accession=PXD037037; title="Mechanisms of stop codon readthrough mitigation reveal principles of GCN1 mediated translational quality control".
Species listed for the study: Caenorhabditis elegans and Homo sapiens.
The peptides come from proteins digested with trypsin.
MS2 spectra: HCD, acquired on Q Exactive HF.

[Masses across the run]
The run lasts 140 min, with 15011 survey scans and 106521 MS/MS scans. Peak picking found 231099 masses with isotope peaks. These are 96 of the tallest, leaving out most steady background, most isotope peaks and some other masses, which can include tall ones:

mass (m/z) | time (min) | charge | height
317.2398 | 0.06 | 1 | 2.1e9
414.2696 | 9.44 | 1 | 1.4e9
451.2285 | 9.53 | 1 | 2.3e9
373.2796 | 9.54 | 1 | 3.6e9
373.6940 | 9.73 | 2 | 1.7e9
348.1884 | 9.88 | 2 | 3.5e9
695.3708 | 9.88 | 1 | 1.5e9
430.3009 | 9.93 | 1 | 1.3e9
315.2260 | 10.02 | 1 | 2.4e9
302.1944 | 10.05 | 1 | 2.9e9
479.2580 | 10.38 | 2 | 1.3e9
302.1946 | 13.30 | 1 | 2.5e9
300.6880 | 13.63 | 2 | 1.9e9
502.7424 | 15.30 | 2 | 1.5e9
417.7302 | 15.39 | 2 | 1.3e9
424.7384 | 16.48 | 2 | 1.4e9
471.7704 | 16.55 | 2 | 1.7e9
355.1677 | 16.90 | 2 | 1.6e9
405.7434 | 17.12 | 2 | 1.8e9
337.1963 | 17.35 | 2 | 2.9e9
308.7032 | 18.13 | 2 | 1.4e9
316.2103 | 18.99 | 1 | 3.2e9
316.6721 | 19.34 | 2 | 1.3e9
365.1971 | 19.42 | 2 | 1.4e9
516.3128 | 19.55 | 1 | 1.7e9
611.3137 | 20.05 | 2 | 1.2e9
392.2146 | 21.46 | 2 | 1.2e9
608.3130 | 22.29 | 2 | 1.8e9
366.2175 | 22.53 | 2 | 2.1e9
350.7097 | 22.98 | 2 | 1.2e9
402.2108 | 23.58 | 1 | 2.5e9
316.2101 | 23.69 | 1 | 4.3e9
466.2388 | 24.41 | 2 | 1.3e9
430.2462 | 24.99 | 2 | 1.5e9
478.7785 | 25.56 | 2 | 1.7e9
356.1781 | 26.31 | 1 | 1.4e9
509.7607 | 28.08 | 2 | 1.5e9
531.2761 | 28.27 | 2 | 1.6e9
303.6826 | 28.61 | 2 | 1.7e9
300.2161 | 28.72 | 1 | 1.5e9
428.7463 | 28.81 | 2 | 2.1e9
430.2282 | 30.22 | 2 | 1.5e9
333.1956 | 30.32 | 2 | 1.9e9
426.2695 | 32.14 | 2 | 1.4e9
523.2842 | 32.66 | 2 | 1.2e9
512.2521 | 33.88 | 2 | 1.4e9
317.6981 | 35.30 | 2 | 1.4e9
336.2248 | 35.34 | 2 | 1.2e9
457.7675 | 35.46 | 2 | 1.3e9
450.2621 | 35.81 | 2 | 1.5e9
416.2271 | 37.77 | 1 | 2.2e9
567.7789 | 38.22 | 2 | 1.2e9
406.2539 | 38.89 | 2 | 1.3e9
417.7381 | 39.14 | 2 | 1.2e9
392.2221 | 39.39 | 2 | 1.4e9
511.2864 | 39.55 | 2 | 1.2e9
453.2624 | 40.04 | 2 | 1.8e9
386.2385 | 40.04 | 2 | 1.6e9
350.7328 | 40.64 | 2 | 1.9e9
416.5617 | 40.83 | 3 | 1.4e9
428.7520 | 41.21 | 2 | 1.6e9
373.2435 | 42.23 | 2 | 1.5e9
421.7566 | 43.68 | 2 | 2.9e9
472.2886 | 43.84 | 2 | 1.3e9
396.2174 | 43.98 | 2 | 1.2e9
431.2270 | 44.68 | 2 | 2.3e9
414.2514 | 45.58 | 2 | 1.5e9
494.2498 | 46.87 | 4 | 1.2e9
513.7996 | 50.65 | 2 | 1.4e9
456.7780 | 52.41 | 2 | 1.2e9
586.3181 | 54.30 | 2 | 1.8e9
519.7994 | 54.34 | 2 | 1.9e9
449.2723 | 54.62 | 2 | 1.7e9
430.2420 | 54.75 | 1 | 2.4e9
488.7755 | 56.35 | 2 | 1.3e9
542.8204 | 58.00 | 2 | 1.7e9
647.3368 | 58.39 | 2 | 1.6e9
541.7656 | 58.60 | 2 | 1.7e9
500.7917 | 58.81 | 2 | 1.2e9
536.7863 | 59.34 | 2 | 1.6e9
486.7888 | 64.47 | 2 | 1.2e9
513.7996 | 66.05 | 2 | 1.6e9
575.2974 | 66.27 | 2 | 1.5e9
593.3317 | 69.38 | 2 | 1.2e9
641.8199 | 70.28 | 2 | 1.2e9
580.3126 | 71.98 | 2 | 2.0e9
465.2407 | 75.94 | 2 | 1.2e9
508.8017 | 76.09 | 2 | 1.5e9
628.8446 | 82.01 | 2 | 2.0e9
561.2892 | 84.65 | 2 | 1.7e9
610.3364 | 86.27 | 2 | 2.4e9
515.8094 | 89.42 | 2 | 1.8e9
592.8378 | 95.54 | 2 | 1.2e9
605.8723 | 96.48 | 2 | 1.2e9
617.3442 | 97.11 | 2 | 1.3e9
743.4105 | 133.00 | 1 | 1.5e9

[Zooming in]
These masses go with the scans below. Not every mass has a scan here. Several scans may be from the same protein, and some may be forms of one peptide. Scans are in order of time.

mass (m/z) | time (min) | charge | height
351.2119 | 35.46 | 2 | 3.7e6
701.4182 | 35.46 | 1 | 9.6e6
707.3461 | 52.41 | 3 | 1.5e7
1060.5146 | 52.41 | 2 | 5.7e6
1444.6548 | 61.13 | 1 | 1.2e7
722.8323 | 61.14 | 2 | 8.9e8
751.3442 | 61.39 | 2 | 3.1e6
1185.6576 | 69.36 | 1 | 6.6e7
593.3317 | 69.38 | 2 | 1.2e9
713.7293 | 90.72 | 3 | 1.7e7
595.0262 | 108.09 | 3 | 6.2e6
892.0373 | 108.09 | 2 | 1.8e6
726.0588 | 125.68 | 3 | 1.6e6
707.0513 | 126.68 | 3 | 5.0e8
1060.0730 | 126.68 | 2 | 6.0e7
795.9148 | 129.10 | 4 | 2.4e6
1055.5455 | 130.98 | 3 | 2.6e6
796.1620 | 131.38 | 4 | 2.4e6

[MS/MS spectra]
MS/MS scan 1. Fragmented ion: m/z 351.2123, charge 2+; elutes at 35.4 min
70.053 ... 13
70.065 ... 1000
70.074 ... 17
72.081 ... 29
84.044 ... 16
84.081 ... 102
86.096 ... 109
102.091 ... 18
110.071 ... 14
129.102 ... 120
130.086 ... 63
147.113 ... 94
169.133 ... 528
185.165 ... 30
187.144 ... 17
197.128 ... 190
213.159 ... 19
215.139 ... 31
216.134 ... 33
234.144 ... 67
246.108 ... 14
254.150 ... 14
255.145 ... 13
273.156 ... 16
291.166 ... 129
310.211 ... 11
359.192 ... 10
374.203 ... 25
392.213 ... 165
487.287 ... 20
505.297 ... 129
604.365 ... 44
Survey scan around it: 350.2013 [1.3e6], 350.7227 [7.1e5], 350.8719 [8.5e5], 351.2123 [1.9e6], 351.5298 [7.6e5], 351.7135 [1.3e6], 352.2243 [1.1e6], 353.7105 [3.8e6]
Candidate peptides:
#1 PVITGSK, 99%
Protein: Prohibitin 1 (PHB1, P35232, Homo sapiens)
Marked peaks: 70.065 (immonium P); 72.081 (immonium V); 84.081 (immonium K-NH3); 86.096 (immonium L/I); 129.102 (y1-H2O); 130.086 (y1-NH3); 147.113 (y1); 169.133 (a2); 185.165 (int. VI-CO); 187.144 (int. IT-CO); 197.128 (b2); 213.159 (int. VI); 215.139 (int. IT); 216.134 (y2-H2O); 234.144 (y2); 246.108 (int. TGS); 273.156 (y3-H2O); 291.166 (y3); 310.211 (b3); 359.192 (int. ITGS); 374.203 (y4-H2O); 392.213 (y4); 487.287 (y5-H2O); 505.297 (y5); 604.365 (y6)

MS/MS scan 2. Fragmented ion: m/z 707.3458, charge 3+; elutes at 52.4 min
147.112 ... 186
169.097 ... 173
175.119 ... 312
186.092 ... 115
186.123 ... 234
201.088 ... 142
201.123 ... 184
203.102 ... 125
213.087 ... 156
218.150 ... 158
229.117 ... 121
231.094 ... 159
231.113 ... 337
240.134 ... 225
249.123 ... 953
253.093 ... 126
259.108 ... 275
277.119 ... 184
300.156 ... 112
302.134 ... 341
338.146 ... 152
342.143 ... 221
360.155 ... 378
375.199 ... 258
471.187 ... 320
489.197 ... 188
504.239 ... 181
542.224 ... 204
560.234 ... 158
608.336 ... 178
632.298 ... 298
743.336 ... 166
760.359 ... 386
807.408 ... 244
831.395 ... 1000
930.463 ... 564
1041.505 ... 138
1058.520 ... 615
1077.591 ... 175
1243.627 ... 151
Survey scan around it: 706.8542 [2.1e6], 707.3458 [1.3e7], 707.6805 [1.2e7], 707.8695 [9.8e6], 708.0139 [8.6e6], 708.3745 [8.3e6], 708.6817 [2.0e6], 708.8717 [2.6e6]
Candidate peptides:
#1 EFTEAVEAK(cam)QVAQQEAER, 85%
Protein: Prohibitin 1 (PHB1, P35232, Homo sapiens)
Marked peaks: 175.119 (y1); 201.088 (int. EA); 201.123 (int. VE-CO); 229.117 (int. VE); 249.123 (a2); 259.108 (b2-H2O); 277.119 (b2); 300.156 (int. EAV); 302.134 (int. TEA); 360.155 (b3-H2O); 375.199 (y3); 489.197 (b4-H2O); 504.239 (y4); 560.234 (b5-H2O); 632.298 (y5); 743.336 (y6-NH3); 760.359 (y6); 807.408 (y14(2+)); 831.395 (y7); 930.463 (y8); 1058.520 (y9); 1243.627 (y10)

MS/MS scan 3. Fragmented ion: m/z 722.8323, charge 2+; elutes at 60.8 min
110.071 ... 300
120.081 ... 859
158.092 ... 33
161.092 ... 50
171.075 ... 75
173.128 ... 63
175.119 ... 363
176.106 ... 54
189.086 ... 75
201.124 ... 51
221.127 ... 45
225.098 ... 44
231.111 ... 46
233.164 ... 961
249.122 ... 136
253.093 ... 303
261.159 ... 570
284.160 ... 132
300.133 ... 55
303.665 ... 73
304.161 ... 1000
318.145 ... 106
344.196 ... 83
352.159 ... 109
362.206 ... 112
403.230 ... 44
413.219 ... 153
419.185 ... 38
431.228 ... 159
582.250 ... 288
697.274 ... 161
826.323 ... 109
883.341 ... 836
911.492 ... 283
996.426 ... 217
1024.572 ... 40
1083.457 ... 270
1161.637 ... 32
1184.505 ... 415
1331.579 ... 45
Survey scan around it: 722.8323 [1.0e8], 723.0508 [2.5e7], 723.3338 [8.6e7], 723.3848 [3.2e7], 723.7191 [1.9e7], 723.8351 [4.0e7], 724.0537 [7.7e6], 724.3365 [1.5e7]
Candidate peptides:
#1 IFTSIGEDYDER, 99%
Protein: Prohibitin 1 (PHB1, P35232, Homo sapiens)
Marked peaks: 120.081 (immonium F); 158.092 (y1-NH3); 161.092 (int. TS-CO); 171.075 (int. TS-H2O); 173.128 (int. SI-CO); 175.119 (y1); 189.086 (int. TS); 201.124 (int. SI); 221.127 (int. FT-CO); 231.111 (int. FT-H2O); 233.164 (a2); 249.122 (int. FT); 261.159 (b2); 304.161 (y2); 344.196 (b3-H2O); 362.206 (b3); 419.185 (y3); 431.228 (b4-H2O); 582.250 (y4); 697.274 (y5); 826.323 (y6); 883.341 (y7); 996.426 (y8); 1083.457 (y9); 1184.505 (y10); 1331.579 (y11)
Likely co-fragmented peptide: DHVYLQLHHLPPEQLATR/3 at m/z 723.05, with 253.093 (b2); 352.159 (b3); 911.492 (y8); 1024.572 (y9); 1161.637 (y10)

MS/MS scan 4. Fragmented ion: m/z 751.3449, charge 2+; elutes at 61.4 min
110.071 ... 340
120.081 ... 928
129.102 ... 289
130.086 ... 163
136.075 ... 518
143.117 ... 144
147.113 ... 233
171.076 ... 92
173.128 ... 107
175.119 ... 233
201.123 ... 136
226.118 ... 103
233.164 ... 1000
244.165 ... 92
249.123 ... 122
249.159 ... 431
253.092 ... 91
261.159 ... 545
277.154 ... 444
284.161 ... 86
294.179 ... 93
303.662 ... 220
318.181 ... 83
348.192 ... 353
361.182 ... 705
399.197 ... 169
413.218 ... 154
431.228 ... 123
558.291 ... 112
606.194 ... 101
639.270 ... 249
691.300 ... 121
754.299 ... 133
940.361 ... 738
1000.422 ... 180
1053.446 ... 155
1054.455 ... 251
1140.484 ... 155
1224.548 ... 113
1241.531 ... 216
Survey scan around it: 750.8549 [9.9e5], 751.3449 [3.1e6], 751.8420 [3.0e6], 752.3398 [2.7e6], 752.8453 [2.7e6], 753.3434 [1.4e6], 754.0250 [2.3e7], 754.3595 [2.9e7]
Compared with scan 3, the neutral mass is about 57.03 Da heavier. The peaks in common include that scan's b2 and y1. Moved by the same mass: that scan's y2 to 361.182, y4 to 639.270, y5 to 754.299, y7 to 940.361, y8 to 1053.446.
Candidate peptides:
#1 IFTSIGEDYDE(cam)R, 90%
Protein: Prohibitin 1 (PHB1, P35232, Homo sapiens)
Marked peaks: 120.081 (immonium F); 136.075 (immonium Y); 173.128 (int. SI-CO); 175.119 (y1); 201.123 (int. SI); 233.164 (a2); 249.123 (int. FT); 261.159 (b2); 361.182 (y2); 431.228 (b4-H2O); 639.270 (y4); 754.299 (y5); 940.361 (y7); 1053.446 (y8); 1140.484 (y9); 1241.531 (y10)

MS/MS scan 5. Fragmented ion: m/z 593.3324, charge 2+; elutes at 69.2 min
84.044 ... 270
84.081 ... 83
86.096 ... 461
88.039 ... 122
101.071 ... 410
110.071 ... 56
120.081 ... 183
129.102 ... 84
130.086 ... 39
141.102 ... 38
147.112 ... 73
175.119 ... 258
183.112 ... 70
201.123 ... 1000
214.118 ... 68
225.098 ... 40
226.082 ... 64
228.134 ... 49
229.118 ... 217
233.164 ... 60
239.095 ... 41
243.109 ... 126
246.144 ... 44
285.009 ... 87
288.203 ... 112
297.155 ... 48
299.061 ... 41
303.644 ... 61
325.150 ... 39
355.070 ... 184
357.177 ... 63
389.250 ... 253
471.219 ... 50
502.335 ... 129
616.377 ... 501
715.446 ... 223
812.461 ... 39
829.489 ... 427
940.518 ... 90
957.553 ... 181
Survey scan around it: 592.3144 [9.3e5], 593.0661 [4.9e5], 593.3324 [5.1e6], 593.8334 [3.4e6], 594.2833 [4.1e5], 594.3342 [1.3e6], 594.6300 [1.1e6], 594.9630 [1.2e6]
Candidate peptides:
#1 DLQNVNITLR, 99%
Protein: Prohibitin 1 (PHB1, P35232, Homo sapiens) (or a close relative)
Marked peaks: 84.044 (immonium Q-NH3); 86.096 (immonium L/I); 88.039 (a1); 101.071 (immonium Q); 175.119 (y1); 201.123 (a2); 214.118 (int. NV); 228.134 (int. NI); 229.118 (b2); 243.109 (int. QN); 288.203 (y2); 357.177 (b3); 389.250 (y3); 471.219 (b4); 502.335 (y4); 616.377 (y5); 715.446 (y6); 812.461 (y7-NH3); 829.489 (y7); 940.518 (y8-NH3); 957.553 (y8)

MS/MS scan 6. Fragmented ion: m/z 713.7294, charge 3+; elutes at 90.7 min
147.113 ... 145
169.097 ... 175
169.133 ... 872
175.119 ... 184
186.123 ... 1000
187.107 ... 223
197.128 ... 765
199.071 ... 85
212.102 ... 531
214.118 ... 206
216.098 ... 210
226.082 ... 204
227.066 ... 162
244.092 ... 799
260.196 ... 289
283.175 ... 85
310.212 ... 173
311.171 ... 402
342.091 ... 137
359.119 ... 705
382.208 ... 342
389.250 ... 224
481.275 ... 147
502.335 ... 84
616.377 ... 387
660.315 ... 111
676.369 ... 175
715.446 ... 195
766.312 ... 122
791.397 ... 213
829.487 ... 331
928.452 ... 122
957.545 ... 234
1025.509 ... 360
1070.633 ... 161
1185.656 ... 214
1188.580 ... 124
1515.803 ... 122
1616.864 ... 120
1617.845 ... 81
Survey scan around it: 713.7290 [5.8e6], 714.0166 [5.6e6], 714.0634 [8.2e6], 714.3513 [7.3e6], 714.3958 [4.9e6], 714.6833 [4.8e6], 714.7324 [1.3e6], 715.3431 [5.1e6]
Relative to scan 5, this peptide measures about 953.52 Da heavier. The peaks in common include scan 5's y1, y3, y4, y5, y6, y7 and y8.
Candidate peptides:
#1 NVPVITGSK(cm)DLQNVNITLR, 70%
Protein: Prohibitin 1 (PHB1, P35232, Homo sapiens), if the peptide is right
Marked peaks: 175.119 (y1); 186.123 (a2); 214.118 (b2); 283.175 (a3); 310.212 (int. PVI); 311.171 (b3); 389.250 (y3); 502.335 (y4); 616.377 (y5); 715.446 (y6); 829.487 (y7); 957.545 (y8); 1070.633 (y9); 1185.656 (y10); 1515.803 (y13); 1616.864 (y14)

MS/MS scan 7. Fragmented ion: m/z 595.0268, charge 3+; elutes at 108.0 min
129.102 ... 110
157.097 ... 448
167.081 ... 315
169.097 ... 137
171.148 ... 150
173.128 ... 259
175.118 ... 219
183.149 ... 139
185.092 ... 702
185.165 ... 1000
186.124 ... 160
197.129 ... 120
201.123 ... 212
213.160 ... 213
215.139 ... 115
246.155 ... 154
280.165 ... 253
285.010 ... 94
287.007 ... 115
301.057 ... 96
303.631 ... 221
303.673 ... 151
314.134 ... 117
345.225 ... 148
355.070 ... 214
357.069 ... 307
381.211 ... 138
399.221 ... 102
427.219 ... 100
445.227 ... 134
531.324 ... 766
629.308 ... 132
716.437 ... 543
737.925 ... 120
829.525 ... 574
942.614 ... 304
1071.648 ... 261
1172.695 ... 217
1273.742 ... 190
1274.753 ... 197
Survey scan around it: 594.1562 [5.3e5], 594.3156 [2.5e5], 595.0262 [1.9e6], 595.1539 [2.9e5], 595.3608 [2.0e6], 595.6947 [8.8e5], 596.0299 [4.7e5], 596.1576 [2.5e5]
Candidate peptides:
#1 VLPSITTEILK(cam)SVVAR, 90%
Protein: Prohibitin 1 (PHB1, P35232, Homo sapiens)
Marked peaks: 157.097 (int. PS-CO); 167.081 (int. PS-H2O); 173.128 (int. SI-CO); 175.118 (y1); 185.092 (int. PS); 185.165 (a2); 197.129 (int. IT-H2O); 201.123 (int. SI); 213.160 (b2); 215.139 (int. IT); 246.155 (y2); 345.225 (y3); 399.221 (int. PSIT); 445.227 (int. ITTE); 531.324 (y5); 629.308 (int. PSITTE); 716.437 (y6); 829.525 (y7); 942.614 (y8); 1071.648 (y9); 1172.695 (y10); 1273.742 (y11); 1274.753 (y11 iso1)

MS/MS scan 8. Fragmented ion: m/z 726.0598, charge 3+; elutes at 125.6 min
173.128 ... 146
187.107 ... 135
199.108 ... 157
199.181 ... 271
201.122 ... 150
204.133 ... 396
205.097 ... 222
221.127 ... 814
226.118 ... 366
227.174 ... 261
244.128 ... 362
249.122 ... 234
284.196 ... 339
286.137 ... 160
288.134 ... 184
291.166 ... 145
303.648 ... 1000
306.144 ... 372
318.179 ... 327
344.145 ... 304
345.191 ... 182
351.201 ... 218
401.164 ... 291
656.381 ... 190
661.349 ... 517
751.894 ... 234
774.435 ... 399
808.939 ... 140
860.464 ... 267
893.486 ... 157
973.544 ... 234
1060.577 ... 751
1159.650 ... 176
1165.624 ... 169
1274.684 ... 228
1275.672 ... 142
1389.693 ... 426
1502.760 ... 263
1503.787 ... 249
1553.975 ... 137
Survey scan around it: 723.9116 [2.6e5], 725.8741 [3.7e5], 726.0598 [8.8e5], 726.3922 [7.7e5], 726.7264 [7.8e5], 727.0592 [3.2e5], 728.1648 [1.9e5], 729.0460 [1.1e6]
Candidate peptides:
#1 AATFGLILDDVSLTH(cam)LTFGK, 70%
Protein: Prohibitin 1 (PHB1, P35232, Homo sapiens), if the peptide is right
Marked peaks: 187.107 (y2-NH3); 204.133 (y2); 226.118 (b3-H2O); 244.128 (b3); 284.196 (int. GLI); 288.134 (int. TFG-H2O); 306.144 (int. TFG); 318.179 (int. FGL); 344.145 (int. LDD); 351.201 (y3); 656.381 (b7-H2O); 751.894 (y13(2+)); 860.464 (y7); 893.486 (y16(2+)); 973.544 (y8); 1060.577 (y9); 1159.650 (y10); 1274.684 (y11); 1389.693 (y12); 1502.760 (y13)

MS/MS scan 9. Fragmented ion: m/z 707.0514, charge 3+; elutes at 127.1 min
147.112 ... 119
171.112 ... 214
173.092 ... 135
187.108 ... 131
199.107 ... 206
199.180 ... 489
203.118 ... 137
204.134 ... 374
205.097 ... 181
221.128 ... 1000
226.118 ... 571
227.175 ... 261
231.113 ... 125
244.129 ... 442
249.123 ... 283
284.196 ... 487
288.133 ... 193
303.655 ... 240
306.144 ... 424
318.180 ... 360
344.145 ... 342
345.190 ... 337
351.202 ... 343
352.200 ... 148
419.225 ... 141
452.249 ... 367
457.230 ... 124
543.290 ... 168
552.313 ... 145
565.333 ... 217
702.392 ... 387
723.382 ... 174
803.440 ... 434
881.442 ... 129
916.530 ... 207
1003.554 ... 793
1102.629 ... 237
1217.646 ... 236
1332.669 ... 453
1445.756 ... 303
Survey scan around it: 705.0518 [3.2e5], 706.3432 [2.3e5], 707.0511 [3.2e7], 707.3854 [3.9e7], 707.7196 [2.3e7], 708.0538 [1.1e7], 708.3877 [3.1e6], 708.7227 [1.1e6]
Candidate peptides:
#1 AATFGLILDDVSLTHLTFGK, 99%
Protein: Prohibitin 1 (PHB1, P35232, Homo sapiens)
Marked peaks: 147.112 (y1); 171.112 (int. GL); 173.092 (int. AT); 187.108 (y2-NH3); 199.180 (int. LI-CO); 204.134 (y2); 205.097 (int. FG); 221.128 (int. TF-CO); 226.118 (b3-H2O); 227.175 (int. LI); 231.113 (int. TF-H2O); 244.129 (b3); 249.123 (int. TF); 284.196 (int. GLI); 288.133 (int. TFG-H2O); 306.144 (int. TFG); 318.180 (int. FGL); 344.145 (int. LDD); 351.202 (y3); 352.200 (int. LTH); 419.225 (int. TFGL); 452.249 (y4); 457.230 (int. ILDD); 543.290 (b6-H2O); 565.333 (y5); 702.392 (y6); 723.382 (y13(2+)); 803.440 (y7); 916.530 (y8); 1003.554 (y9); 1102.629 (y10); 1217.646 (y11); 1332.669 (y12); 1445.756 (y13)

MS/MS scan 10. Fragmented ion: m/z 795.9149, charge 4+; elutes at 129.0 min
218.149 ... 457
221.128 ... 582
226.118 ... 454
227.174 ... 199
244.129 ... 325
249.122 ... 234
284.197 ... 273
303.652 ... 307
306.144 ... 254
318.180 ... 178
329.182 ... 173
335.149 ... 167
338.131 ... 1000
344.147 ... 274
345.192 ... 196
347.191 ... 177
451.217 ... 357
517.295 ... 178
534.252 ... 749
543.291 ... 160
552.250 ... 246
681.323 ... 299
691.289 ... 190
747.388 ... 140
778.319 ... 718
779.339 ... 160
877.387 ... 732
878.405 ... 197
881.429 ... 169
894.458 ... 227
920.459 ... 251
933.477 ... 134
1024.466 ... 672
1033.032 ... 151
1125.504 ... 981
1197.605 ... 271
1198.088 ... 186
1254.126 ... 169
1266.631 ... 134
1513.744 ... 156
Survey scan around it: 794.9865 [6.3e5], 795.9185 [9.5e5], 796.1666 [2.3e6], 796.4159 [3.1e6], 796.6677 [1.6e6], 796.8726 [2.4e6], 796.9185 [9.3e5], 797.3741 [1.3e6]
Candidate peptides:
#1 AATFGLILDDVSLTHLTFGK(cam)EFTEAVEAK, 35%
Protein: Prohibitin 1 (PHB1, P35232, Homo sapiens), if the peptide is right
Marked peaks: 218.149 (y2); 226.118 (b3-H2O); 244.129 (b3); 284.197 (int. GLI); 306.144 (int. TFG); 318.180 (int. FGL); 329.182 (y3-H2O); 344.147 (int. LDD); 347.191 (y3); 517.295 (y5); 543.291 (b6-H2O); 747.388 (y7); 894.458 (y8); 1033.032 (y18(2+)); 1197.605 (y21(2+)); 1254.126 (y22(2+)); 1513.744 (y13)

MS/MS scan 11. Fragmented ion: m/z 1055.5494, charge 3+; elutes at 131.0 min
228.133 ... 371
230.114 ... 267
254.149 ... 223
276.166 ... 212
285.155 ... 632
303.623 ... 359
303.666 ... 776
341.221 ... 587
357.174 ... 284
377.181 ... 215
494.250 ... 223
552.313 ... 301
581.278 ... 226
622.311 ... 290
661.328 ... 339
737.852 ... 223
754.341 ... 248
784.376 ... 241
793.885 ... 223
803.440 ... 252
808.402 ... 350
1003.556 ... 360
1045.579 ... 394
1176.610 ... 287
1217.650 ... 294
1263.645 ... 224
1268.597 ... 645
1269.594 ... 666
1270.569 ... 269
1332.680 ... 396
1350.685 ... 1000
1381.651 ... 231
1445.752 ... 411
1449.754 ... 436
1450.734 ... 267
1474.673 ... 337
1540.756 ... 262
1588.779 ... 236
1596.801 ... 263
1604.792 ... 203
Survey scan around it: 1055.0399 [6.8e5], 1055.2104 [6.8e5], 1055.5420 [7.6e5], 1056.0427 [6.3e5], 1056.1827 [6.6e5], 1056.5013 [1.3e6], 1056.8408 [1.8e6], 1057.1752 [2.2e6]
Candidate peptides:
#1 QVSDDLTERAATFGLILDDVSLTHLTFGK selected as M+2, 90%
Protein: Prohibitin 1 (PHB1, P35232, Homo sapiens)
Marked peaks: 228.133 (b2); 377.181 (int. ATFG); 803.440 (y7); 1003.556 (y9); 1217.650 (y11); 1269.594 (b12-H2O); 1332.680 (y12); 1445.752 (y13); 1474.673 (b14-NH3); 1604.792 (b15)

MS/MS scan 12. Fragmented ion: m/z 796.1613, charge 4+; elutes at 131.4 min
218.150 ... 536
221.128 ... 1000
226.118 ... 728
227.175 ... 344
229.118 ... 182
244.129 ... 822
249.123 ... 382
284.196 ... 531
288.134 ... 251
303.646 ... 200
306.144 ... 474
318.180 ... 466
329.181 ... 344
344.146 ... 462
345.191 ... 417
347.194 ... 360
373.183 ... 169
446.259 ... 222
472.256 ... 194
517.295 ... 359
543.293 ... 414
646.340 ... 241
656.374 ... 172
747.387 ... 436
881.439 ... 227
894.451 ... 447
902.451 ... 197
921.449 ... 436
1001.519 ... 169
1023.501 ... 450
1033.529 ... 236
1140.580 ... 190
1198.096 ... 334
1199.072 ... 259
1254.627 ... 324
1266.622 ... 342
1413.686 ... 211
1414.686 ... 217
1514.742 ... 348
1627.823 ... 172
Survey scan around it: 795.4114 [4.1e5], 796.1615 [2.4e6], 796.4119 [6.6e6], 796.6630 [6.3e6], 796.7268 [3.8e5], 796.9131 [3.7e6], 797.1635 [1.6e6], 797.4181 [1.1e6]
Relative to scan 9, the neutral mass is about 1062.48 Da heavier. The peaks in common include scan 9's b3. Moved by the same mass, divided by the ion's charge: scan 9's y2 to 1266.622 (y11 here), y3 to 1413.686 (y12 here), y4 to 1514.742 (y13 here), y5 to 1627.823 (y14 here), y13(2+) to 1254.627 (y22(2+) here).
Candidate peptides:
#1 AATFGLILDDVSLTHLTFGK(cm)EFTEAVEAK, 75%
Protein: Prohibitin 1 (PHB1, P35232, Homo sapiens), if the peptide is right
Marked peaks: 218.150 (y2); 221.128 (int. TF-CO); 226.118 (b3-H2O); 227.175 (int. LI); 229.118 (int. LD); 244.129 (b3); 249.123 (int. TF); 284.196 (int. GLI); 288.134 (int. TFG-H2O); 306.144 (int. TFG); 318.180 (int. FGL); 329.181 (y3-H2O); 344.146 (int. LDD); 347.194 (y3); 373.183 (b4-H2O); 446.259 (y4); 517.295 (y5); 543.293 (b6-H2O); 646.340 (y6); 656.374 (b7-H2O); 747.387 (y7); 894.451 (y8); 1023.501 (y9); 1033.529 (y18(2+)); 1140.580 (y20(2+)); 1198.096 (y21(2+)); 1254.627 (y22(2+)); 1266.622 (y11); 1413.686 (y12); 1414.686 (y12 iso1); 1514.742 (y13); 1627.823 (y14)

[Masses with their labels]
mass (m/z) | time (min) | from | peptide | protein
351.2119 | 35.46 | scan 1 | PVITGSK | PHB1
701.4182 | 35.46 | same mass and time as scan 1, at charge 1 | PVITGSK | PHB1
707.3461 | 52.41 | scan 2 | EFTEAVEAK(cam)QVAQQEAER | PHB1
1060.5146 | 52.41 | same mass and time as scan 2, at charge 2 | EFTEAVEAK(cam)QVAQQEAER | PHB1
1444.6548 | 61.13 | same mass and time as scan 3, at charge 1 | IFTSIGEDYDER | PHB1
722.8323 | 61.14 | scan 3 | IFTSIGEDYDER | PHB1
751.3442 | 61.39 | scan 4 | IFTSIGEDYDE(cam)R | PHB1
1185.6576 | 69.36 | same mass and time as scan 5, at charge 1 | DLQNVNITLR | PHB1 (or a close relative)
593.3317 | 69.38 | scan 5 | DLQNVNITLR | PHB1 (or a close relative)
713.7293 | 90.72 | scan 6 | NVPVITGSK(cm)DLQNVNITLR (uncertain) | PHB1, if the peptide is right
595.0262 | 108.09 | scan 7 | VLPSITTEILK(cam)SVVAR | PHB1
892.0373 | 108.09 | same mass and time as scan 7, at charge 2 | VLPSITTEILK(cam)SVVAR | PHB1
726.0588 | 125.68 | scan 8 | AATFGLILDDVSLTH(cam)LTFGK (uncertain) | PHB1, if the peptide is right
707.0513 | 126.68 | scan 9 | AATFGLILDDVSLTHLTFGK | PHB1
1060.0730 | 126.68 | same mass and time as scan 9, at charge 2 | AATFGLILDDVSLTHLTFGK | PHB1
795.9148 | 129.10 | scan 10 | AATFGLILDDVSLTHLTFGK(cam)EFTEAVEAK (only a guess) | PHB1, if the peptide is right
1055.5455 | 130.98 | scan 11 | QVSDDLTERAATFGLILDDVSLTHLTFGK selected as M+2 | PHB1
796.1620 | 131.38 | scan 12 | AATFGLILDDVSLTHLTFGK(cm)EFTEAVEAK (uncertain) | PHB1, if the peptide is right

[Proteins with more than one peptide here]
- Scans 1, 2, 3, 4, 5, 7, 9 and 11: 7 peptides of Prohibitin 1 (PHB1, P35232, Homo sapiens). These scans cover residues 77-93, 106-133 and 149-195 of its 272 residues. 1 of the peptides could also come from a close relative. Scans 6, 8, 10 and 12 may belong here too.